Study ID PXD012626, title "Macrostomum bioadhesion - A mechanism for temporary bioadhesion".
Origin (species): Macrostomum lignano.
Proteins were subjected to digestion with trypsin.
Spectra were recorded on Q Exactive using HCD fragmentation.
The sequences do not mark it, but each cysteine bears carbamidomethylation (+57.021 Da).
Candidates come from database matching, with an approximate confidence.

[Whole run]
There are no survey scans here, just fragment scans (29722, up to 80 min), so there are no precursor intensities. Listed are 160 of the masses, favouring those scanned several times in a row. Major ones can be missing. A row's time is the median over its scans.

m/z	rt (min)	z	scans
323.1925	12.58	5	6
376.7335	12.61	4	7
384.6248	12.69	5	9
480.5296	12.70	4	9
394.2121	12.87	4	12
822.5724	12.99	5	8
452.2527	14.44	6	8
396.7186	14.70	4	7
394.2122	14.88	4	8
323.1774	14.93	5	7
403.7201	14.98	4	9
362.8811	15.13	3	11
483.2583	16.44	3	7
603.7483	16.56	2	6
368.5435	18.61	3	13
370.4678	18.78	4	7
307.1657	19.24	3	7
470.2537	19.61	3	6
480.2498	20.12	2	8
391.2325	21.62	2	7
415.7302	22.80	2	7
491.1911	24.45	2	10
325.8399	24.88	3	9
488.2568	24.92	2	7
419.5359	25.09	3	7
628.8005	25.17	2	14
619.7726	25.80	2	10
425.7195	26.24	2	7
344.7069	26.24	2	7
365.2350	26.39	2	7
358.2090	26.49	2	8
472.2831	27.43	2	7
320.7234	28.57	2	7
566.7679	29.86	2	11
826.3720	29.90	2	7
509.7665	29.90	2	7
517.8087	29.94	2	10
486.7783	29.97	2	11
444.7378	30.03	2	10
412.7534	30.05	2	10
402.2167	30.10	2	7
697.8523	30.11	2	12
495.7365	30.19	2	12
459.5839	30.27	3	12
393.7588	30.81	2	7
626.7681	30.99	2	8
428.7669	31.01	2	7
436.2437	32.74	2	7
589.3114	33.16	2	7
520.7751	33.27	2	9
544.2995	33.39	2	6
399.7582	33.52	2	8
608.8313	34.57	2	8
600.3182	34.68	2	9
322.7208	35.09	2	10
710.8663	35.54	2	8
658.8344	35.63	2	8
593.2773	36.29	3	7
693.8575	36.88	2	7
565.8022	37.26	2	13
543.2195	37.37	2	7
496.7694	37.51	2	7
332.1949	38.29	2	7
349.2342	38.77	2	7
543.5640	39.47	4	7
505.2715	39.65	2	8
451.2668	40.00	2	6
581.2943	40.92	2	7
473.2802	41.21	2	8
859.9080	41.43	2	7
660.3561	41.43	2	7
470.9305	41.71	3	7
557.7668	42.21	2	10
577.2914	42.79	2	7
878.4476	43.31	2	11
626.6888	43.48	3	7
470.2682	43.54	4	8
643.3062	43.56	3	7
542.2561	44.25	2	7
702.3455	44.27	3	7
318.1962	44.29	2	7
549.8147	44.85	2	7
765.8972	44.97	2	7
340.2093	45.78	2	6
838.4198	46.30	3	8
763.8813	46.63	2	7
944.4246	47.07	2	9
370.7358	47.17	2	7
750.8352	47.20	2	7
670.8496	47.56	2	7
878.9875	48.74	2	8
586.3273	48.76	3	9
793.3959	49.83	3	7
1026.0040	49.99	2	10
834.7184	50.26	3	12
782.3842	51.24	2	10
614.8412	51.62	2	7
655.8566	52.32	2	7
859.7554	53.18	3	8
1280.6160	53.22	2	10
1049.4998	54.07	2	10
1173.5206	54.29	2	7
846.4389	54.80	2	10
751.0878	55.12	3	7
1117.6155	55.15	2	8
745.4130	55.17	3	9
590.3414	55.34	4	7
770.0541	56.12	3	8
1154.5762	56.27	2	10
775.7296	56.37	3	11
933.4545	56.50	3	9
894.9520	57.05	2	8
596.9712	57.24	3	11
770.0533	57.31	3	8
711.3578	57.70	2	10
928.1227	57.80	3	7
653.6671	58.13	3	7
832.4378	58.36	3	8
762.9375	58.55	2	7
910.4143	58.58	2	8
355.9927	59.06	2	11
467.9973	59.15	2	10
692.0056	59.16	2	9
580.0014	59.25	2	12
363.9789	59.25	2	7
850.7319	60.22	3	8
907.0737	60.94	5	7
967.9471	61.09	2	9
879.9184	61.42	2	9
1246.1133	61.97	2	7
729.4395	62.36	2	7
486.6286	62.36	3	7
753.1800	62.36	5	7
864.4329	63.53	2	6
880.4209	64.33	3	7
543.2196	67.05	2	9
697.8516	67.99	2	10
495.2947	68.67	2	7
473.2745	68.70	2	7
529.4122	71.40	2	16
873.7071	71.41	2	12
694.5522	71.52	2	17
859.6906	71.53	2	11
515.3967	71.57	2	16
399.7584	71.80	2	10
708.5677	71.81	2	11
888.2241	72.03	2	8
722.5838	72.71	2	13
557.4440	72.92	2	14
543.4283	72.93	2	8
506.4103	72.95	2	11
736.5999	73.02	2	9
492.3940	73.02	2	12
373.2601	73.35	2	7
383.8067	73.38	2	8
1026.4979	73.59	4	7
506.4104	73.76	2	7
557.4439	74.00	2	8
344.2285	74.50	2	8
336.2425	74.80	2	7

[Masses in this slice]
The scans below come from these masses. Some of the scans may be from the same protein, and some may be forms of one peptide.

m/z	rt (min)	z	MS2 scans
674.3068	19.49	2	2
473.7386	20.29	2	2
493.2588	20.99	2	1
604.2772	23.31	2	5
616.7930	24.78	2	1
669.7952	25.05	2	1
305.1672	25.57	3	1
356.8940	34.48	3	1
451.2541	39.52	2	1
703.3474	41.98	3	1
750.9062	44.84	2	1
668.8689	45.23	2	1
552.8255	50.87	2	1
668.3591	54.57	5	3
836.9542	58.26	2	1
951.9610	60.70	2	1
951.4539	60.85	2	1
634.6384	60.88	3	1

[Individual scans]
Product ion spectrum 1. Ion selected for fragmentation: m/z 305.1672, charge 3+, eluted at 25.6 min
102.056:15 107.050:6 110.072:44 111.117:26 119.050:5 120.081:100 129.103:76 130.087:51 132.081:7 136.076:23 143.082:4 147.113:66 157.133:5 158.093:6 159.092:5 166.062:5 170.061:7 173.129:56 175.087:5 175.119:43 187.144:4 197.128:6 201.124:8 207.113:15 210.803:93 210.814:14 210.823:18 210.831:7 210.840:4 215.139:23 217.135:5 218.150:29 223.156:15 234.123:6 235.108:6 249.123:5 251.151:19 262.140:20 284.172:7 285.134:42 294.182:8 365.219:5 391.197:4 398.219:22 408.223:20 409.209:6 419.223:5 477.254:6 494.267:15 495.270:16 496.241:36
Match: FHLPSNAK
Probability: 55%
Protein: GOLD domain-containing protein (A0A1I8IK50), if the peptide is right
Ion assignments:
102.056 15 unknown
107.050 6 unknown
110.072 44 imm H
111.117 26 unknown
119.050 5 unknown
120.081 100 imm F
129.103 76 y1-H2O
130.087 51 y1-NH3
132.081 7 unknown
136.076 23 unknown
143.082 4 unknown
147.113 66 y1
157.133 5 unknown
158.093 6 unknown
159.092 5 unknown
166.062 5 unknown
170.061 7 unknown
173.129 56 unknown
175.087 5 unknown
175.119 43 unknown
187.144 4 unknown
197.128 6 unknown
201.124 8 y2-NH3
207.113 15 unknown
210.803 93 unknown
210.814 14 unknown
210.823 18 unknown
210.831 7 unknown
210.840 4 unknown
215.139 23 unknown
217.135 5 unknown
218.150 29 y2
223.156 15 unknown
234.123 6 unknown
235.108 6 unknown
249.123 5 unknown
251.151 19 unknown
262.140 20 unknown
284.172 7 unknown
285.134 42 b2
294.182 8 unknown
365.219 5 unknown
391.197 4 unknown
398.219 22 b3
408.223 20 unknown
409.209 6 unknown
419.223 5 y4
477.254 6 unknown
494.267 15 unknown
495.270 16 b4
496.241 36 unknown

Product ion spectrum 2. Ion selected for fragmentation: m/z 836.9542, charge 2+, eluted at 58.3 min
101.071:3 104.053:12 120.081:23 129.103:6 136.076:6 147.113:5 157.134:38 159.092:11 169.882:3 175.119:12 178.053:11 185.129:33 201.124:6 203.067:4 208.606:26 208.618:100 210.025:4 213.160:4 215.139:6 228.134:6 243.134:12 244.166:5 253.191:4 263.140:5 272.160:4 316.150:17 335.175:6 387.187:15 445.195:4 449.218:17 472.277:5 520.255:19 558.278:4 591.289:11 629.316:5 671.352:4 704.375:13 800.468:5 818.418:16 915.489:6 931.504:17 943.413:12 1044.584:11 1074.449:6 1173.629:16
Match: ALSDLELLNLAANGMK
Probability: 50%
Other possibilities: ALSDIELLNLAANGMK, probability 50%
Protein: PABS domain-containing protein (A0A1I8HKF3)
Ion assignments (best match):
101.071 3 unknown
104.053 12 imm M
120.081 23 unknown
129.103 6 y1-H2O
136.076 6 unknown
147.113 5 y1
157.134 38 a2
159.092 11 unknown
169.882 3 unknown
175.119 12 unknown
178.053 11 unknown
185.129 33 b2
201.124 6 int. LS
203.067 4 int. SD
208.606 26 unknown
208.618 100 unknown
210.025 4 unknown
213.160 4 unknown
215.139 6 int. LE-CO
228.134 6 int. LN
243.134 12 int. LE
244.166 5 a3
253.191 4 unknown
263.140 5 unknown
272.160 4 b3
316.150 17 int. LSD
335.175 6 y3
387.187 15 b4
445.195 4 int. SDLE
449.218 17 y4
472.277 5 unknown
520.255 19 y5
558.278 4 unknown
591.289 11 y6
629.316 5 b6
671.352 4 unknown
704.375 13 y7
800.468 5 unknown
818.418 16 y8
915.489 6 unknown
931.504 17 y9
943.413 12 unknown
1044.584 11 y10
1074.449 6 unknown
1173.629 16 y11

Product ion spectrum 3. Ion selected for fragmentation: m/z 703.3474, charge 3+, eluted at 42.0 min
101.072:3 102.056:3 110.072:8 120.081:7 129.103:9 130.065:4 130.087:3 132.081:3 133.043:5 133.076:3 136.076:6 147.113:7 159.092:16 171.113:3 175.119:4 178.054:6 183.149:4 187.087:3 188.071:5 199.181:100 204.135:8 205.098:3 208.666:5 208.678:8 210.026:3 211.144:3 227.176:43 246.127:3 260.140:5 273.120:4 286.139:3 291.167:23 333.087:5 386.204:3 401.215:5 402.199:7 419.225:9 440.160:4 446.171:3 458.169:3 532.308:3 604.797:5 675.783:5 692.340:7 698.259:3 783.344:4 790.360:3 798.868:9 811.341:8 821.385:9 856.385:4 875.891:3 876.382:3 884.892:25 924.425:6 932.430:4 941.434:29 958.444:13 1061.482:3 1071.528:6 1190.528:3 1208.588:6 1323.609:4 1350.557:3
Match: IIIGDCLDHLHECIQSGK
Probability: 99%
Protein: PABS domain-containing protein (A0A1I8HKF3)
Ion assignments:
101.072 3 imm Q
102.056 3 imm E
110.072 8 imm H
120.081 7 unknown
129.103 9 y1-H2O
130.065 4 unknown
130.087 3 y1-NH3
132.081 3 unknown
133.043 5 imm C(cam)
133.076 3 unknown
136.076 6 unknown
147.113 7 y1
159.092 16 unknown
171.113 3 int. IG
175.119 4 unknown
178.054 6 unknown
183.149 4 unknown
187.087 3 unknown
188.071 5 unknown
199.181 100 a2
204.135 8 y2
205.098 3 unknown
208.666 5 unknown
208.678 8 unknown
210.026 3 unknown
211.144 3 unknown
227.176 43 b2
246.127 3 unknown
260.140 5 unknown
273.120 4 int. QSG
286.139 3 int. IGD
291.167 23 y3
333.087 5 int. GDC
386.204 3 int. IQSG
401.215 5 y4-H2O
402.199 7 y4-NH3
419.225 9 y4
440.160 4 unknown
446.171 3 int. IGDC
458.169 3 unknown
532.308 3 y5
604.797 5 y10++
675.783 5 unknown
692.340 7 y6
698.259 3 unknown
783.344 4 unknown
790.360 3 y13-NH3++
798.868 9 y13++
811.341 8 unknown
821.385 9 y7
856.385 4 y14++
875.891 3 y15-H2O++
876.382 3 y15-NH3++
884.892 25 y15++
924.425 6 unknown
932.430 4 y16-H2O++
941.434 29 y16++
958.444 13 y8
1061.482 3 unknown
1071.528 6 y9
1190.528 3 unknown
1208.588 6 y10
1323.609 4 y11
1350.557 3 unknown

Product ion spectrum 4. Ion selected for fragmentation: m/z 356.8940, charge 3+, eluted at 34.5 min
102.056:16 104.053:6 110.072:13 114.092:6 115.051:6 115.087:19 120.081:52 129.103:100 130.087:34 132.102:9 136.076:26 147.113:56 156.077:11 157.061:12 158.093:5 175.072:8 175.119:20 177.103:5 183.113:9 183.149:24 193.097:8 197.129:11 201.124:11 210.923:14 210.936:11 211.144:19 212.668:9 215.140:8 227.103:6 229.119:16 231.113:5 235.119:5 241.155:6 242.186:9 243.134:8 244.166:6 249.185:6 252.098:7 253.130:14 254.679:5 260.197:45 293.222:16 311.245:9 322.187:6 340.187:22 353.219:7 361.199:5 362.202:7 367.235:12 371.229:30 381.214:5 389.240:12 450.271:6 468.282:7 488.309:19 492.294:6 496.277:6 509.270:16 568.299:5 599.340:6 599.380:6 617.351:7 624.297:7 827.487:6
Match: LKPLEVELK
Probability: 99%
Protein: GOLD domain-containing protein (A0A1I8IK50)
Ion assignments:
102.056 16 imm E
104.053 6 unknown
110.072 13 unknown
114.092 6 unknown
115.051 6 unknown
115.087 19 unknown
120.081 52 unknown
129.103 100 y1-H2O
130.087 34 y1-NH3
132.102 9 unknown
136.076 26 unknown
147.113 56 y1
156.077 11 unknown
157.061 12 unknown
158.093 5 unknown
175.072 8 unknown
175.119 20 unknown
177.103 5 unknown
183.113 9 unknown
183.149 24 unknown
193.097 8 unknown
197.129 11 unknown
201.124 11 unknown
210.923 14 unknown
210.936 11 unknown
211.144 19 unknown
212.668 9 unknown
215.140 8 unknown
227.103 6 unknown
229.119 16 unknown
231.113 5 unknown
235.119 5 unknown
241.155 6 unknown
242.186 9 b2
243.134 8 unknown
244.166 6 unknown
249.185 6 unknown
252.098 7 unknown
253.130 14 unknown
254.679 5 unknown
260.197 45 y2
293.222 16 unknown
311.245 9 a3
322.187 6 unknown
340.187 22 int. PLE
353.219 7 unknown
361.199 5 unknown
362.202 7 unknown
367.235 12 unknown
371.229 30 y3-H2O
381.214 5 unknown
389.240 12 y3
450.271 6 unknown
468.282 7 int. KPLE
488.309 19 y4
492.294 6 unknown
496.277 6 unknown
509.270 16 unknown
568.299 5 int. PLEVE
599.340 6 y5-H2O
599.380 6 unknown
617.351 7 y5
624.297 7 unknown
827.487 6 y7

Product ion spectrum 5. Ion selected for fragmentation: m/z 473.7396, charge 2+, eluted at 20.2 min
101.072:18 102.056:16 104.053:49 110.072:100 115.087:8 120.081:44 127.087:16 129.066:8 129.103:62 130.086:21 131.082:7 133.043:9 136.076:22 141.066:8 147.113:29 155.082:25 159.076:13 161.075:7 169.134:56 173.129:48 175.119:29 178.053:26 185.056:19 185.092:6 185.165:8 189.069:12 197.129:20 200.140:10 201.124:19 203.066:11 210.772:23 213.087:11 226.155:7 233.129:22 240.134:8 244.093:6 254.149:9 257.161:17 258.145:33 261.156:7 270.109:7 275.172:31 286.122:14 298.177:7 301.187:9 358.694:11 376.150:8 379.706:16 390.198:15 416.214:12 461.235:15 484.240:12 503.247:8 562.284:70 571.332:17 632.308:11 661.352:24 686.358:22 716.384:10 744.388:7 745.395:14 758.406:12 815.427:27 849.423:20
Match: MGPVTADQK
Probability: 99%
Protein: Ras-related protein Rab-1A (BOX15_Mlig021247g1, A0A267FMH2)
Ion assignments:
101.072 18 imm Q
102.056 16 unknown
104.053 49 imm M
110.072 100 unknown
115.087 8 unknown
120.081 44 unknown
127.087 16 unknown
129.066 8 unknown
129.103 62 y1-H2O
130.086 21 y1-NH3
131.082 7 unknown
133.043 9 unknown
136.076 22 unknown
141.066 8 unknown
147.113 29 y1
155.082 25 unknown
159.076 13 unknown
161.075 7 a2
169.134 56 unknown
173.129 48 unknown
175.119 29 unknown
178.053 26 unknown
185.056 19 unknown
185.092 6 unknown
185.165 8 unknown
189.069 12 b2
197.129 20 unknown
200.140 10 unknown
201.124 19 unknown
203.066 11 unknown
210.772 23 unknown
213.087 11 unknown
226.155 7 unknown
233.129 22 unknown
240.134 8 unknown
244.093 6 unknown
254.149 9 int. GPV
257.161 17 y2-H2O
258.145 33 y2-NH3
261.156 7 unknown
270.109 7 unknown
275.172 31 y2
286.122 14 b3
298.177 7 int. PVT
301.187 9 unknown
358.694 11 unknown
376.150 8 unknown
379.706 16 y7++
390.198 15 y3
416.214 12 unknown
461.235 15 y4
484.240 12 int. PVTAD
503.247 8 unknown
562.284 70 y5
571.332 17 unknown
632.308 11 unknown
661.352 24 y6
686.358 22 unknown
716.384 10 unknown
744.388 7 unknown
745.395 14 unknown
758.406 12 y7
815.427 27 y8
849.423 20 unknown

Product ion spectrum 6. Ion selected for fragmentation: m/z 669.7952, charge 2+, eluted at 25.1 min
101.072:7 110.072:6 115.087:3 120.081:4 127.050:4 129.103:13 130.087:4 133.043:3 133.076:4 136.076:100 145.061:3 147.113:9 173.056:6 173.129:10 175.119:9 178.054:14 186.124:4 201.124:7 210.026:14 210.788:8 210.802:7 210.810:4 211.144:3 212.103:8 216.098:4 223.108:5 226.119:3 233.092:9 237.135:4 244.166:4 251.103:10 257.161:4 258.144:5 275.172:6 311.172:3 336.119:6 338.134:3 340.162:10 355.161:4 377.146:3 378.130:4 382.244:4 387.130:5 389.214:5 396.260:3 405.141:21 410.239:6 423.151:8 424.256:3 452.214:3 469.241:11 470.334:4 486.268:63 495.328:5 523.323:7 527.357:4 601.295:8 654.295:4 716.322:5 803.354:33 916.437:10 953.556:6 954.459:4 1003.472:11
Match: GDYSISDDPNQK
Probability: 99%
Protein: GOLD domain-containing protein (A0A1I8IK50)
Ion assignments:
101.072 7 imm Q
110.072 6 unknown
115.087 3 unknown
120.081 4 unknown
127.050 4 unknown
129.103 13 y1-H2O
130.087 4 y1-NH3
133.043 3 unknown
133.076 4 unknown
136.076 100 imm Y
145.061 3 a2
147.113 9 y1
173.056 6 b2
173.129 10 int. SI-CO
175.119 9 unknown
178.054 14 unknown
186.124 4 unknown
201.124 7 int. SI
210.026 14 unknown
210.788 8 unknown
210.802 7 unknown
210.810 4 unknown
211.144 3 unknown
212.103 8 int. PN
216.098 4 unknown
223.108 5 int. YS-CO
226.119 3 unknown
233.092 9 int. YS-H2O
237.135 4 unknown
244.166 4 unknown
251.103 10 int. YS
257.161 4 y2-H2O
258.144 5 y2-NH3
275.172 6 y2
311.172 3 unknown
336.119 6 b3
338.134 3 unknown
340.162 10 int. PNQ
355.161 4 unknown
377.146 3 unknown
378.130 4 unknown
382.244 4 unknown
387.130 5 unknown
389.214 5 y3
396.260 3 unknown
405.141 21 b4-H2O
410.239 6 unknown
423.151 8 b4
424.256 3 unknown
452.214 3 unknown
469.241 11 y4-NH3
470.334 4 unknown
486.268 63 y4
495.328 5 unknown
523.323 7 unknown
527.357 4 unknown
601.295 8 y5
654.295 4 unknown
716.322 5 y6
803.354 33 y7
916.437 10 y8
953.556 6 unknown
954.459 4 unknown
1003.472 11 y9

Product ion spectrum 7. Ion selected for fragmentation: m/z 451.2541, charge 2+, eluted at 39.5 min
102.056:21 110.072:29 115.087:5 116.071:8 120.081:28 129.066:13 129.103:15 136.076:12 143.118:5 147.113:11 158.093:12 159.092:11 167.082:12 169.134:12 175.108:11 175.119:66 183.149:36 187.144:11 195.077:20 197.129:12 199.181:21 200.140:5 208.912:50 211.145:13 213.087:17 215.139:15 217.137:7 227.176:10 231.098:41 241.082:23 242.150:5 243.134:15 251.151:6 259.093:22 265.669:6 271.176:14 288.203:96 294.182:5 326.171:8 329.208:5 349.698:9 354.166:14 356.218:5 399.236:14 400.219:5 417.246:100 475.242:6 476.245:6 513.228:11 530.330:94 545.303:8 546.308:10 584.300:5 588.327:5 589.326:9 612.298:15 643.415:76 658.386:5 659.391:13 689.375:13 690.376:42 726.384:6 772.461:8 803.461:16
Match: EELLELR
Probability: 99%
Protein: LTD domain-containing protein (BOX15_Mlig006649g1, A0A267FNW1)
Ion assignments:
102.056 21 a1
110.072 29 unknown
115.087 5 unknown
116.071 8 unknown
120.081 28 unknown
129.066 13 unknown
129.103 15 unknown
136.076 12 unknown
143.118 5 unknown
147.113 11 unknown
158.093 12 y1-NH3
159.092 11 unknown
167.082 12 unknown
169.134 12 unknown
175.108 11 unknown
175.119 66 y1
183.149 36 unknown
187.144 11 unknown
195.077 20 unknown
197.129 12 unknown
199.181 21 int. LL-CO
200.140 5 unknown
208.912 50 unknown
211.145 13 unknown
213.087 17 unknown
215.139 15 int. EL-CO
217.137 7 unknown
227.176 10 int. LL
231.098 41 a2
241.082 23 b2-H2O
242.150 5 unknown
243.134 15 int. EL
251.151 6 unknown
259.093 22 b2
265.669 6 y4++
271.176 14 y2-NH3
288.203 96 y2
294.182 5 unknown
326.171 8 unknown
329.208 5 unknown
349.698 9 unknown
354.166 14 b3-H2O
356.218 5 int. ELL
399.236 14 y3-H2O
400.219 5 y3-NH3
417.246 100 y3
475.242 6 unknown
476.245 6 unknown
513.228 11 unknown
530.330 94 y4
545.303 8 unknown
546.308 10 unknown
584.300 5 unknown
588.327 5 unknown
589.326 9 unknown
612.298 15 unknown
643.415 76 y5
658.386 5 unknown
659.391 13 unknown
689.375 13 unknown
690.376 42 unknown
726.384 6 unknown
772.461 8 y6
803.461 16 unknown

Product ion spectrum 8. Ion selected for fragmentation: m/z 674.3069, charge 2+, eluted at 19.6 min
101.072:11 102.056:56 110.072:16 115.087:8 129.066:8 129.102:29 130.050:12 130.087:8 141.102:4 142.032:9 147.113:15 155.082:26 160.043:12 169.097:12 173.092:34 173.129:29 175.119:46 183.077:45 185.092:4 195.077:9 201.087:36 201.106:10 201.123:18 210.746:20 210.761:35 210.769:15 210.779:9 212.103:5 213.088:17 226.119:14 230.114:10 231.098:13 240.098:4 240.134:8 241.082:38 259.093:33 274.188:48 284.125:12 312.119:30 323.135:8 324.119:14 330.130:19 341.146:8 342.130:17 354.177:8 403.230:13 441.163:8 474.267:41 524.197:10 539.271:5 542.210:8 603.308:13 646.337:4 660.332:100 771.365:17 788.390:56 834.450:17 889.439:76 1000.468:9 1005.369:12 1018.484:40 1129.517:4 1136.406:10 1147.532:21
Match: EAEETQGEAEVR
Probability: 99%
Protein: Uncharacterized protein (BOX15_Mlig012040g2, A0A267GB91)
Ion assignments:
101.072 11 imm Q
102.056 56 a1
110.072 16 unknown
115.087 8 unknown
129.066 8 unknown
129.102 29 unknown
130.050 12 unknown
130.087 8 unknown
141.102 4 unknown
142.032 9 unknown
147.113 15 unknown
155.082 26 unknown
160.043 12 unknown
169.097 12 unknown
173.092 34 a2
173.129 29 unknown
175.119 46 y1
183.077 45 b2-H2O
185.092 4 unknown
195.077 9 unknown
201.087 36 b2
201.106 10 unknown
201.123 18 unknown
210.746 20 unknown
210.761 35 unknown
210.769 15 unknown
210.779 9 unknown
212.103 5 int. TQ-H2O
213.088 17 int. ET-H2O
226.119 14 unknown
230.114 10 int. TQ
231.098 13 int. ET
240.098 4 unknown
240.134 8 unknown
241.082 38 int. EE-H2O
259.093 33 int. EE
274.188 48 y2
284.125 12 unknown
312.119 30 b3-H2O
323.135 8 unknown
324.119 14 unknown
330.130 19 b3
341.146 8 unknown
342.130 17 unknown
354.177 8 unknown
403.230 13 y3
441.163 8 b4-H2O
474.267 41 y4
524.197 10 unknown
539.271 5 unknown
542.210 8 b5-H2O
603.308 13 y5
646.337 4 unknown
660.332 100 y6
771.365 17 y7-NH3
788.390 56 y7
834.450 17 unknown
889.439 76 y8
1000.468 9 y9-H2O
1005.369 12 unknown
1018.484 40 y9
1129.517 4 y10-H2O
1136.406 10 unknown
1147.532 21 y10

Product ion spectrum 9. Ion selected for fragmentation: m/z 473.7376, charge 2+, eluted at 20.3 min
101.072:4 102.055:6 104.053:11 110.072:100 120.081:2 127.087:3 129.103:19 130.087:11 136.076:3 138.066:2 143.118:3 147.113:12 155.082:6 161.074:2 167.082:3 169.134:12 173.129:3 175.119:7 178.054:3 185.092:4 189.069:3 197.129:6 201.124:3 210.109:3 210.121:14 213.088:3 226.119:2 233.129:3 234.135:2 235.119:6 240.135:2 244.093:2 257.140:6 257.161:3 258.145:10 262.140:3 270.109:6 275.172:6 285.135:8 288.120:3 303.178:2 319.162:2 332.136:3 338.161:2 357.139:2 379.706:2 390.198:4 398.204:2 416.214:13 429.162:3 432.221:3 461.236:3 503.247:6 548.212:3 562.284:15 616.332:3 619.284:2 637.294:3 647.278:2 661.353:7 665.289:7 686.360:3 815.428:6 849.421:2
Same precursor as scan 5 and at about the same time. Shared peaks include that scan's y1, y2, y3, y4, y5, y6, y7++ and y8.
Match: MGPVTADQK
Probability: 99%
Protein: Ras-related protein Rab-1A (BOX15_Mlig021247g1, A0A267FMH2)
Ion assignments:
101.072 4 imm Q
102.055 6 unknown
104.053 11 imm M
110.072 100 unknown
120.081 2 unknown
127.087 3 unknown
129.103 19 y1-H2O
130.087 11 y1-NH3
136.076 3 unknown
138.066 2 unknown
143.118 3 unknown
147.113 12 y1
155.082 6 unknown
161.074 2 a2
167.082 3 unknown
169.134 12 unknown
173.129 3 unknown
175.119 7 unknown
178.054 3 unknown
185.092 4 unknown
189.069 3 b2
197.129 6 unknown
201.124 3 unknown
210.109 3 unknown
210.121 14 unknown
213.088 3 unknown
226.119 2 unknown
233.129 3 unknown
234.135 2 unknown
235.119 6 unknown
240.135 2 unknown
244.093 2 unknown
257.140 6 unknown
257.161 3 y2-H2O
258.145 10 y2-NH3
262.140 3 unknown
270.109 6 int. TAD-H2O
275.172 6 y2
285.135 8 unknown
288.120 3 int. TAD
303.178 2 unknown
319.162 2 unknown
332.136 3 unknown
338.161 2 unknown
357.139 2 unknown
379.706 2 y7++
390.198 4 y3
398.204 2 unknown
416.214 13 unknown
429.162 3 unknown
432.221 3 unknown
461.236 3 y4
503.247 6 unknown
548.212 3 unknown
562.284 15 y5
616.332 3 unknown
619.284 2 unknown
637.294 3 unknown
647.278 2 unknown
661.353 7 y6
665.289 7 unknown
686.360 3 unknown
815.428 6 y8
849.421 2 unknown

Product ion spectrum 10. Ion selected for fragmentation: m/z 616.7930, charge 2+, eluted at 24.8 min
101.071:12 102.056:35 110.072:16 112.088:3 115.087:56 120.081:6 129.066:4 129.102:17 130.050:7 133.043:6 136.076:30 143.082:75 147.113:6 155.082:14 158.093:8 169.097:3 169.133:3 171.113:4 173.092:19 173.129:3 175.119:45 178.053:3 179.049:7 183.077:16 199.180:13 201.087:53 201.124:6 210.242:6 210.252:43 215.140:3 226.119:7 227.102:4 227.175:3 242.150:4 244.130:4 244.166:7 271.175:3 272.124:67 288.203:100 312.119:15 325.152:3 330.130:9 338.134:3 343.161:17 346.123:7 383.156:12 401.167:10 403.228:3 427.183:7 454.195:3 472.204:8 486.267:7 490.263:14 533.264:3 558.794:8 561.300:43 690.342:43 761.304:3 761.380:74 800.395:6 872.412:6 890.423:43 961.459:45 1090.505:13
Match: AAEAEAEASDLR
Probability: 99%
Protein: LTD domain-containing protein (BOX15_Mlig006649g1, A0A267FNW1)
Ion assignments:
101.071 12 unknown
102.056 35 imm E
110.072 16 unknown
112.088 3 imm R-NH3
115.087 56 a2
120.081 6 unknown
129.066 4 unknown
129.102 17 unknown
130.050 7 unknown
133.043 6 unknown
136.076 30 unknown
143.082 75 b2
147.113 6 unknown
155.082 14 unknown
158.093 8 y1-NH3
169.097 3 unknown
169.133 3 unknown
171.113 4 unknown
173.092 19 int. AE-CO
173.129 3 unknown
175.119 45 y1
178.053 3 unknown
179.049 7 unknown
183.077 16 int. AE-H2O
199.180 13 unknown
201.087 53 int. AE
201.124 6 unknown
210.242 6 unknown
210.252 43 unknown
215.140 3 unknown
226.119 7 unknown
227.102 4 unknown
227.175 3 unknown
242.150 4 unknown
244.130 4 a3
244.166 7 unknown
271.175 3 y2-NH3
272.124 67 b3
288.203 100 y2
312.119 15 int. EAE-H2O
325.152 3 b4-H2O
330.130 9 int. EAE
338.134 3 unknown
343.161 17 b4
346.123 7 unknown
383.156 12 unknown
401.167 10 int. AEAE
403.228 3 y3
427.183 7 unknown
454.195 3 b5-H2O
472.204 8 b5
486.267 7 unknown
490.263 14 y4
533.264 3 unknown
558.794 8 unknown
561.300 43 y5
690.342 43 y6
761.304 3 unknown
761.380 74 y7
800.395 6 unknown
872.412 6 y8-H2O
890.423 43 y8
961.459 45 y9
1090.505 13 y10

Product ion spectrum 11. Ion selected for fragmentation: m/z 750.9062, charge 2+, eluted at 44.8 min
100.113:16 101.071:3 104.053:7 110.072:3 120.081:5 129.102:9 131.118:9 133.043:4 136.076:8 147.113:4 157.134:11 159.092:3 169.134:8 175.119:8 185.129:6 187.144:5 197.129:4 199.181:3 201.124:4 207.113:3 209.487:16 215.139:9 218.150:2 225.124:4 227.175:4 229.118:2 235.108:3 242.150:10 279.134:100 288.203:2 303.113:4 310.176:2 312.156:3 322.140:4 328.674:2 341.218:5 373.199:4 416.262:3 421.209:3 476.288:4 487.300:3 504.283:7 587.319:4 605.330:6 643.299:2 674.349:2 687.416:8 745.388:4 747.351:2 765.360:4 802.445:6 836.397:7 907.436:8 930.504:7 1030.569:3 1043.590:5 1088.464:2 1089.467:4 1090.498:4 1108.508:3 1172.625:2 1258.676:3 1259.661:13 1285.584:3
Match: LQSELQDSLAQLR
Probability: 99%
Protein: LTD domain-containing protein (BOX15_Mlig006649g1, A0A267FNW1)
Ion assignments:
100.113 16 unknown
101.071 3 imm Q
104.053 7 unknown
110.072 3 unknown
120.081 5 unknown
129.102 9 unknown
131.118 9 unknown
133.043 4 unknown
136.076 8 unknown
147.113 4 unknown
157.134 11 unknown
159.092 3 unknown
169.134 8 unknown
175.119 8 y1
185.129 6 unknown
187.144 5 unknown
197.129 4 unknown
199.181 3 unknown
201.124 4 unknown
207.113 3 unknown
209.487 16 unknown
215.139 9 unknown
218.150 2 unknown
225.124 4 b2-NH3
227.175 4 unknown
229.118 2 unknown
235.108 3 unknown
242.150 10 b2
279.134 100 unknown
288.203 2 y2
303.113 4 unknown
310.176 2 unknown
312.156 3 b3-NH3
322.140 4 unknown
328.674 2 unknown
341.218 5 unknown
373.199 4 unknown
416.262 3 y3
421.209 3 unknown
476.288 4 unknown
487.300 3 y4
504.283 7 unknown
587.319 4 unknown
605.330 6 unknown
643.299 2 unknown
674.349 2 unknown
687.416 8 y6
745.388 4 unknown
747.351 2 unknown
765.360 4 unknown
802.445 6 y7
836.397 7 unknown
907.436 8 unknown
930.504 7 y8
1030.569 3 unknown
1043.590 5 y9
1088.464 2 unknown
1089.467 4 unknown
1090.498 4 unknown
1108.508 3 unknown
1172.625 2 y10
1258.676 3 unknown
1259.661 13 y11
1285.584 3 unknown

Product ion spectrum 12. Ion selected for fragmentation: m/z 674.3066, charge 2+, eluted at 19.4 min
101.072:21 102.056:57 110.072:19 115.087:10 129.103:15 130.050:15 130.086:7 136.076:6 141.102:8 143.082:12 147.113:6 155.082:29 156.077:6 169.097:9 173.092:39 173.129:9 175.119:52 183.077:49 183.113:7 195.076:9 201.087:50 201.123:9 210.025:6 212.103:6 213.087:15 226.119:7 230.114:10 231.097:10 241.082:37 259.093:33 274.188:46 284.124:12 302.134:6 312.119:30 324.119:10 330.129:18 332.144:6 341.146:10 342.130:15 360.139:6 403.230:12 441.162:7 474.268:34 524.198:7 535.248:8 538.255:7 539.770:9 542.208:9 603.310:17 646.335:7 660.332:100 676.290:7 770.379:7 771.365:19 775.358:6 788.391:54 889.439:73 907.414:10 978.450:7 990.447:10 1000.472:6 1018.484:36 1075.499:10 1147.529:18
The same precursor as scan 8 and at about the same time. The peaks in common include that scan's y3, y4, y5, y6, y7, y8, y9 and y10.
Match: EAEETQGEAEVR
Probability: 99%
Protein: Uncharacterized protein (BOX15_Mlig012040g2, A0A267GB91)
Ion assignments:
101.072 21 imm Q
102.056 57 a1
110.072 19 unknown
115.087 10 unknown
129.103 15 unknown
130.050 15 unknown
130.086 7 unknown
136.076 6 unknown
141.102 8 unknown
143.082 12 unknown
147.113 6 unknown
155.082 29 unknown
156.077 6 unknown
169.097 9 unknown
173.092 39 a2
173.129 9 unknown
175.119 52 y1
183.077 49 b2-H2O
183.113 7 unknown
195.076 9 unknown
201.087 50 b2
201.123 9 unknown
210.025 6 unknown
212.103 6 int. TQ-H2O
213.087 15 int. ET-H2O
226.119 7 unknown
230.114 10 int. TQ
231.097 10 int. ET
241.082 37 int. EE-H2O
259.093 33 int. EE
274.188 46 y2
284.124 12 unknown
302.134 6 a3
312.119 30 b3-H2O
324.119 10 unknown
330.129 18 b3
332.144 6 unknown
341.146 10 unknown
342.130 15 int. EET-H2O
360.139 6 int. EET
403.230 12 y3
441.162 7 b4-H2O
474.268 34 y4
524.198 7 unknown
535.248 8 unknown
538.255 7 unknown
539.770 9 unknown
542.208 9 b5-H2O
603.310 17 y5
646.335 7 unknown
660.332 100 y6
676.290 7 unknown
770.379 7 y7-H2O
771.365 19 y7-NH3
775.358 6 unknown
788.391 54 y7
889.439 73 y8
907.414 10 unknown
978.450 7 unknown
990.447 10 unknown
1000.472 6 y9-H2O
1018.484 36 y9
1075.499 10 unknown
1147.529 18 y10

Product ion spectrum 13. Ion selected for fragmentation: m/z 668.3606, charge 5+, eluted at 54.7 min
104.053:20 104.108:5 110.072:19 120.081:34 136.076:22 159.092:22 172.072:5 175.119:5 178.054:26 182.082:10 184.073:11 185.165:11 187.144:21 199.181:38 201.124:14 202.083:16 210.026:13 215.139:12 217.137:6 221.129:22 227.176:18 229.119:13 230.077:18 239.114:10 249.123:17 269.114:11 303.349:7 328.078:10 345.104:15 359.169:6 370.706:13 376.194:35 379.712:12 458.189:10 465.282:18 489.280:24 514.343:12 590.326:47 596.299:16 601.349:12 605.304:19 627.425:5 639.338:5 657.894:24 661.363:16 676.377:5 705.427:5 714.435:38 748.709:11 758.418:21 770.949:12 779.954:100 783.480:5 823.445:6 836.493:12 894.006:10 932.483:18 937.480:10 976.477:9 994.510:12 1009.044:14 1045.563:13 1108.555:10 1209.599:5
Match: not identified

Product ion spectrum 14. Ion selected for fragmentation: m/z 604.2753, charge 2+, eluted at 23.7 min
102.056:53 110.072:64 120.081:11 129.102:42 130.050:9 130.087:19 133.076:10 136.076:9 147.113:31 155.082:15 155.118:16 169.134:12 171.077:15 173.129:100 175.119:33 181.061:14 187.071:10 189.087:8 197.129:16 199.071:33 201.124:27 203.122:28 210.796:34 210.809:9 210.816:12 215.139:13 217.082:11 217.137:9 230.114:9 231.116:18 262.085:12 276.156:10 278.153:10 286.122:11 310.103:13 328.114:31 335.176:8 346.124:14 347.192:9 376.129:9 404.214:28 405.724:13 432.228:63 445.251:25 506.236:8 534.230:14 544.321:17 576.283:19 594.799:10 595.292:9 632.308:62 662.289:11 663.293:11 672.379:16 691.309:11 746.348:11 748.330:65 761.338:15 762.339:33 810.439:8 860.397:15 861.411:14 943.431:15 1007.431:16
Match: ESEIGDGSPGMK picked at isotope +1
Probability: 90%
Protein: Rieske domain-containing protein (A0A1I8FYM0)
Ion assignments:
102.056 53 a1
110.072 64 unknown
120.081 11 unknown
129.102 42 y1-H2O
130.050 9 unknown
130.087 19 y1-NH3
133.076 10 unknown
136.076 9 unknown
147.113 31 y1
155.082 15 unknown
155.118 16 unknown
169.134 12 unknown
171.077 15 unknown
173.129 100 unknown
175.119 33 unknown
181.061 14 unknown
187.071 10 unknown
189.087 8 a2
197.129 16 unknown
199.071 33 b2-H2O
201.124 27 unknown
203.122 28 unknown
210.796 34 unknown
210.809 9 unknown
210.816 12 unknown
215.139 13 unknown
217.082 11 b2
217.137 9 unknown
230.114 9 unknown
231.116 18 unknown
262.085 12 unknown
276.156 10 unknown
278.153 10 y2
286.122 11 int. PGM
310.103 13 unknown
328.114 31 b3-H2O
335.176 8 y3
346.124 14 b3
347.192 9 unknown
376.129 9 unknown
404.214 28 unknown
405.724 13 unknown
432.228 63 y4
445.251 25 unknown
506.236 8 unknown
534.230 14 unknown
544.321 17 unknown
576.283 19 y6
594.799 10 unknown
595.292 9 unknown
632.308 62 unknown
662.289 11 unknown
663.293 11 unknown
672.379 16 unknown
691.309 11 y7
746.348 11 unknown
748.330 65 y8
761.338 15 unknown
762.339 33 unknown
810.439 8 unknown
860.397 15 unknown
861.411 14 y9
943.431 15 unknown
1007.431 16 unknown

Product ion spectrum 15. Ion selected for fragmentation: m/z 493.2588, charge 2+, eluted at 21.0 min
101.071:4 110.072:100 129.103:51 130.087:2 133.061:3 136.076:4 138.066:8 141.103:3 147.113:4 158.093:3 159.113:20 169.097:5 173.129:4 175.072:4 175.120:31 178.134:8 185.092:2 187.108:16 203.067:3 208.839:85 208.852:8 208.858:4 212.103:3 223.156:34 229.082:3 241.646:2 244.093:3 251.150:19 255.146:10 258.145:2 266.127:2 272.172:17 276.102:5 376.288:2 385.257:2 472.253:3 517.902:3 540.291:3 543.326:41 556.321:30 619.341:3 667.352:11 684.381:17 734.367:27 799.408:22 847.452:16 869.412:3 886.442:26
Match: VSDQGNLPR
Probability: 99%
Protein: Reverse transcriptase domain-containing protein (A0A1I8GJT8)
Ion assignments:
101.071 4 imm Q
110.072 100 unknown
129.103 51 unknown
130.087 2 unknown
133.061 3 unknown
136.076 4 unknown
138.066 8 unknown
141.103 3 unknown
147.113 4 unknown
158.093 3 y1-NH3
159.113 20 a2
169.097 5 b2-H2O
173.129 4 unknown
175.072 4 unknown
175.120 31 y1
178.134 8 unknown
185.092 2 unknown
187.108 16 b2
203.067 3 unknown
208.839 85 unknown
208.852 8 unknown
208.858 4 unknown
212.103 3 unknown
223.156 34 unknown
229.082 3 unknown
241.646 2 unknown
244.093 3 unknown
251.150 19 unknown
255.146 10 y2-NH3
258.145 2 unknown
266.127 2 unknown
272.172 17 y2
276.102 5 unknown
376.288 2 unknown
385.257 2 y3
472.253 3 unknown
517.902 3 unknown
540.291 3 unknown
543.326 41 unknown
556.321 30 y5
619.341 3 unknown
667.352 11 y6-NH3
684.381 17 y6
734.367 27 unknown
799.408 22 y7
847.452 16 unknown
869.412 3 y8-NH3
886.442 26 y8

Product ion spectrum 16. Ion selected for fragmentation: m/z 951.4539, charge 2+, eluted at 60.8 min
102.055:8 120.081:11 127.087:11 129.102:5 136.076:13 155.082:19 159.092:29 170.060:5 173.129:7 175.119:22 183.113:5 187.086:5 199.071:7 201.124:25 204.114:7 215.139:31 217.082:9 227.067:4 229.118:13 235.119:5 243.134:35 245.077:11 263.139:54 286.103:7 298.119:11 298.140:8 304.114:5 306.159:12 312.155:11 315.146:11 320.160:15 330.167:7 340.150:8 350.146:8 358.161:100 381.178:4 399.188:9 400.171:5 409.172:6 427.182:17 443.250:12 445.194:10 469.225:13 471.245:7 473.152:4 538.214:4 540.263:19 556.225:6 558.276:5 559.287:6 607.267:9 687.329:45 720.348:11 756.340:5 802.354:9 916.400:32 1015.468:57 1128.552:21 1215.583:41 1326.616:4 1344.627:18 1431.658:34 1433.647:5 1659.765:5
Match: LEDLSESIVNDFAYMR
Probability: 99%
Protein: GOLD domain-containing protein (A0A1I8IK50)
Ion assignments:
102.055 8 imm E
120.081 11 imm F
127.087 11 unknown
129.102 5 unknown
136.076 13 imm Y
155.082 19 unknown
159.092 29 unknown
170.060 5 unknown
173.129 7 int. LS-CO
175.119 22 y1
183.113 5 int. LS-H2O
187.086 5 unknown
199.071 7 int. SE-H2O
201.124 25 int. LS
204.114 7 unknown
215.139 31 a2
217.082 9 int. SE
227.067 4 int. ED-H2O
229.118 13 int. DL
235.119 5 unknown
243.134 35 b2
245.077 11 int. ED
263.139 54 unknown
286.103 7 int. SES-H2O
298.119 11 unknown
298.140 8 unknown
304.114 5 int. SES
306.159 12 y2
312.155 11 unknown
315.146 11 unknown
320.160 15 unknown
330.167 7 a3
340.150 8 b3-H2O
350.146 8 unknown
358.161 100 b3
381.178 4 unknown
399.188 9 unknown
400.171 5 unknown
409.172 6 unknown
427.182 17 unknown
443.250 12 a4
445.194 10 int. EDLS
469.225 13 y3
471.245 7 b4
473.152 4 unknown
538.214 4 unknown
540.263 19 y4
556.225 6 unknown
558.276 5 b5
559.287 6 unknown
607.267 9 unknown
687.329 45 unknown
720.348 11 unknown
756.340 5 b7-H2O
802.354 9 y6
916.400 32 y7
1015.468 57 y8
1128.552 21 y9
1215.583 41 b11
1326.616 4 y11-H2O
1344.627 18 y11
1431.658 34 y12
1433.647 5 unknown
1659.765 5 y14

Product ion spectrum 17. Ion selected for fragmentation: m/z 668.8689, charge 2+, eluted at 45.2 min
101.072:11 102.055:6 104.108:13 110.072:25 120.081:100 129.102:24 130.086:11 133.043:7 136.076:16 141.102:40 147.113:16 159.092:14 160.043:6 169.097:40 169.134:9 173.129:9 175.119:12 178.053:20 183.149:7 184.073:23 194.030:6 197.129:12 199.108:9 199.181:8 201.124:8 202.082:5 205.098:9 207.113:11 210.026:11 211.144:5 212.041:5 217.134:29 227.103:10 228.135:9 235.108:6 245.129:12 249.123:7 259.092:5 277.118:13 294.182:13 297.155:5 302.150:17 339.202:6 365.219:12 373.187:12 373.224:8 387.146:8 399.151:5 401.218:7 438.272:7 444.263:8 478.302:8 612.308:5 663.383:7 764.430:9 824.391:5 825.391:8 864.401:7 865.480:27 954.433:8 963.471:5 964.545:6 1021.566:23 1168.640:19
Match: APFGVTTGQLAFK
Probability: 99%
Protein: Reverse transcriptase domain-containing protein (A0A1I8GJT8)
Ion assignments:
101.072 11 imm Q
102.055 6 unknown
104.108 13 unknown
110.072 25 unknown
120.081 100 imm F
129.102 24 y1-H2O
130.086 11 y1-NH3
133.043 7 unknown
136.076 16 unknown
141.102 40 a2
147.113 16 y1
159.092 14 unknown
160.043 6 unknown
169.097 40 b2
169.134 9 unknown
173.129 9 int. VT-CO
175.119 12 unknown
178.053 20 unknown
183.149 7 unknown
184.073 23 unknown
194.030 6 unknown
197.129 12 unknown
199.108 9 unknown
199.181 8 unknown
201.124 8 int. VT
202.082 5 unknown
205.098 9 int. FG
207.113 11 unknown
210.026 11 unknown
211.144 5 unknown
212.041 5 unknown
217.134 29 int. PF-CO
227.103 10 unknown
228.135 9 unknown
235.108 6 unknown
245.129 12 int. PF
249.123 7 unknown
259.092 5 unknown
277.118 13 unknown
294.182 13 y2
297.155 5 unknown
302.150 17 int. PFG
339.202 6 unknown
365.219 12 y3
373.187 12 b4
373.224 8 unknown
387.146 8 unknown
399.151 5 unknown
401.218 7 int. PFGV
438.272 7 unknown
444.263 8 unknown
478.302 8 y4
612.308 5 unknown
663.383 7 y6
764.430 9 y7
824.391 5 unknown
825.391 8 unknown
864.401 7 unknown
865.480 27 y8
954.433 8 unknown
963.471 5 unknown
964.545 6 y9
1021.566 23 y10
1168.640 19 y11

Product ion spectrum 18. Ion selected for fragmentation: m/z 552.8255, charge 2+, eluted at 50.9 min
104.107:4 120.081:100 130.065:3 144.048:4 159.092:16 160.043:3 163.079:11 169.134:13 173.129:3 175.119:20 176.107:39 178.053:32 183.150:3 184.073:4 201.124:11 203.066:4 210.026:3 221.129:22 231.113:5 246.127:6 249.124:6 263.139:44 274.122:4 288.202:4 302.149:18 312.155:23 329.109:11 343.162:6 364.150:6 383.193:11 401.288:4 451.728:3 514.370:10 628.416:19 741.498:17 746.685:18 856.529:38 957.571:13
Match: FTDLNLILR
Probability: 99%
Protein: Reverse transcriptase domain-containing protein (A0A1I8GJT8)
Ion assignments:
104.107 4 unknown
120.081 100 imm F
130.065 3 unknown
144.048 4 unknown
159.092 16 unknown
160.043 3 unknown
163.079 11 unknown
169.134 13 unknown
173.129 3 unknown
175.119 20 y1
176.107 39 unknown
178.053 32 unknown
183.150 3 unknown
184.073 4 unknown
201.124 11 unknown
203.066 4 unknown
210.026 3 unknown
221.129 22 a2
231.113 5 b2-H2O
246.127 6 unknown
249.124 6 b2
263.139 44 unknown
274.122 4 unknown
288.202 4 y2
302.149 18 unknown
312.155 23 unknown
329.109 11 unknown
343.162 6 int. DLN
364.150 6 b3
383.193 11 unknown
401.288 4 y3
451.728 3 unknown
514.370 10 y4
628.416 19 y5
741.498 17 y6
746.685 18 unknown
856.529 38 y7
957.571 13 y8

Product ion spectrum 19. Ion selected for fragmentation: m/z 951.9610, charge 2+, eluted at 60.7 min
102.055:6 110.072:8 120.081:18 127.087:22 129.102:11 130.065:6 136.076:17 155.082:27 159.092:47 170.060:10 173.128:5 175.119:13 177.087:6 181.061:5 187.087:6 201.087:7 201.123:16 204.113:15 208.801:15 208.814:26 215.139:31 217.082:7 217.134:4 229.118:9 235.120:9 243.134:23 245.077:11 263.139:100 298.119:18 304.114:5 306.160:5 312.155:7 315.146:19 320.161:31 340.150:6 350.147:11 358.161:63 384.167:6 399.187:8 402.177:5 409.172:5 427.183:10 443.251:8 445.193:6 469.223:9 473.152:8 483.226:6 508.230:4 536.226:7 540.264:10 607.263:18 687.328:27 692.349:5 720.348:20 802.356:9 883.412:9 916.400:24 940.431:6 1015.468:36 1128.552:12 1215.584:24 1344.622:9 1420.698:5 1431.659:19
Match: LEDLSESIVNDFAYMR picked at isotope +1
Probability: 90%
Protein: GOLD domain-containing protein (A0A1I8IK50)
Ion assignments:
102.055 6 imm E
110.072 8 unknown
120.081 18 imm F
127.087 22 unknown
129.102 11 unknown
130.065 6 unknown
136.076 17 imm Y
155.082 27 unknown
159.092 47 unknown
170.060 10 unknown
173.128 5 unknown
175.119 13 y1
177.087 6 unknown
181.061 5 unknown
187.087 6 unknown
201.087 7 unknown
201.123 16 unknown
204.113 15 unknown
208.801 15 unknown
208.814 26 unknown
215.139 31 a2
217.082 7 unknown
217.134 4 unknown
229.118 9 unknown
235.120 9 unknown
243.134 23 b2
245.077 11 unknown
263.139 100 unknown
298.119 18 unknown
304.114 5 int. SES
306.160 5 y2
312.155 7 unknown
315.146 19 unknown
320.161 31 unknown
340.150 6 b3-H2O
350.147 11 unknown
358.161 63 b3
384.167 6 unknown
399.187 8 unknown
402.177 5 unknown
409.172 5 unknown
427.183 10 unknown
443.251 8 unknown
445.193 6 int. EDLS
469.223 9 y3
473.152 8 unknown
483.226 6 unknown
508.230 4 unknown
536.226 7 unknown
540.264 10 y4
607.263 18 unknown
687.328 27 unknown
692.349 5 unknown
720.348 20 unknown
802.356 9 y6
883.412 9 unknown
916.400 24 y7
940.431 6 unknown
1015.468 36 y8
1128.552 12 y9
1215.584 24 b11
1344.622 9 y11
1420.698 5 unknown
1431.659 19 y12

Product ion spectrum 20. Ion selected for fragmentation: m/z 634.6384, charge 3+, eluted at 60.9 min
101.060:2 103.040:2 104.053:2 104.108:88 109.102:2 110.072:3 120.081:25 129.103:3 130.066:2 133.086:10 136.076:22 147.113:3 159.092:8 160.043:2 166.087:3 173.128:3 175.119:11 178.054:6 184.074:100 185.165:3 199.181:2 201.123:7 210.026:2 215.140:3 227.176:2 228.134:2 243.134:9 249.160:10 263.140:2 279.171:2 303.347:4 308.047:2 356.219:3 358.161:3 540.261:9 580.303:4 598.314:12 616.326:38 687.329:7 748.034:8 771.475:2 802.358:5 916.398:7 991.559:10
Same neutral mass as scan 16, at another charge and at about the same time. Recurring here: that scan's b2, b3, y1, y4, y6 and y7.
Match: LEDLSESIVNDFAYMR
Probability: 90%
Protein: GOLD domain-containing protein (A0A1I8IK50)
Ion assignments:
101.060 2 unknown
103.040 2 unknown
104.053 2 imm M
104.108 88 unknown
109.102 2 unknown
110.072 3 unknown
120.081 25 imm F
129.103 3 unknown
130.066 2 unknown
133.086 10 unknown
136.076 22 imm Y
147.113 3 unknown
159.092 8 unknown
160.043 2 unknown
166.087 3 unknown
173.128 3 unknown
175.119 11 y1
178.054 6 unknown
184.074 100 unknown
185.165 3 unknown
199.181 2 unknown
201.123 7 unknown
210.026 2 unknown
215.140 3 a2
227.176 2 unknown
228.134 2 unknown
243.134 9 b2
249.160 10 unknown
263.140 2 unknown
279.171 2 unknown
303.347 4 unknown
308.047 2 unknown
356.219 3 unknown
358.161 3 b3
540.261 9 y4
580.303 4 unknown
598.314 12 unknown
616.326 38 unknown
687.329 7 unknown
748.034 8 unknown
771.475 2 unknown
802.358 5 y6
916.398 7 y7
991.559 10 unknown

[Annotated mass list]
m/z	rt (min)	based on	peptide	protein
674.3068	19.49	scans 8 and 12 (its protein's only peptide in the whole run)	EAEETQGEAEVR	Uncharacterized protein (A0A267GB91) (rests on one peptide)
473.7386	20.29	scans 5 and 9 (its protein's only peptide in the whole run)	MGPVTADQK	Ras-related protein Rab-1A (A0A267FMH2) (rests on one peptide)
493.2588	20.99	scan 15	VSDQGNLPR	Reverse transcriptase domain-containing protein (A0A1I8GJT8)
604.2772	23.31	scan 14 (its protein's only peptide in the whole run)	ESEIGDGSPGMK picked at isotope +1	Rieske domain-containing protein (A0A1I8FYM0) (rests on one peptide)
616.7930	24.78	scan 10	AAEAEAEASDLR	LTD domain-containing protein (A0A267FNW1)
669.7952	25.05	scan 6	GDYSISDDPNQK	GOLD domain-containing protein (A0A1I8IK50)
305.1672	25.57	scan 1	FHLPSNAK (uncertain)	GOLD domain-containing protein (A0A1I8IK50), if the peptide is right
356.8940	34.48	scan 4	LKPLEVELK	GOLD domain-containing protein (A0A1I8IK50)
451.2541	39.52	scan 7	EELLELR	LTD domain-containing protein (A0A267FNW1)
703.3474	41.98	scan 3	IIIGDCLDHLHECIQSGK	PABS domain-containing protein (A0A1I8HKF3)
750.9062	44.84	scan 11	LQSELQDSLAQLR	LTD domain-containing protein (A0A267FNW1)
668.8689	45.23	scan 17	APFGVTTGQLAFK	Reverse transcriptase domain-containing protein (A0A1I8GJT8)
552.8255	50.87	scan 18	FTDLNLILR	Reverse transcriptase domain-containing protein (A0A1I8GJT8)
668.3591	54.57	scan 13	unlabelled	-
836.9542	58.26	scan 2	ALSDLELLNLAANGMK (I or L uncertain)	PABS domain-containing protein (A0A1I8HKF3)
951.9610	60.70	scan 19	LEDLSESIVNDFAYMR picked at isotope +1	GOLD domain-containing protein (A0A1I8IK50)
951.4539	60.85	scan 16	LEDLSESIVNDFAYMR	GOLD domain-containing protein (A0A1I8IK50)
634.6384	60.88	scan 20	LEDLSESIVNDFAYMR	GOLD domain-containing protein (A0A1I8IK50)

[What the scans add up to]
- Scans 2 and 3: 2 peptides of PABS domain-containing protein (A0A1I8HKF3). These scans cover residues 15-30 and 260-277 of its 372 residues.
- Scans 4, 6, 16, 19 and 20: 3 peptides of GOLD domain-containing protein (A0A1I8IK50). These scans cover residues 47-58, 134-142 and 144-159 of its 209 residues. Scan 1 may belong here too.
- Scans 7, 10 and 11: 3 peptides of LTD domain-containing protein (BOX15_Mlig006649g1, A0A267FNW1). These scans cover residues 229-240, 284-296 and 408-414 of its 674 residues.
- Scans 15, 17 and 18: 3 peptides of Reverse transcriptase domain-containing protein (A0A1I8GJT8). These scans cover residues 3445-3453, 7653-7661 and 8367-8379 of its 12396 residues.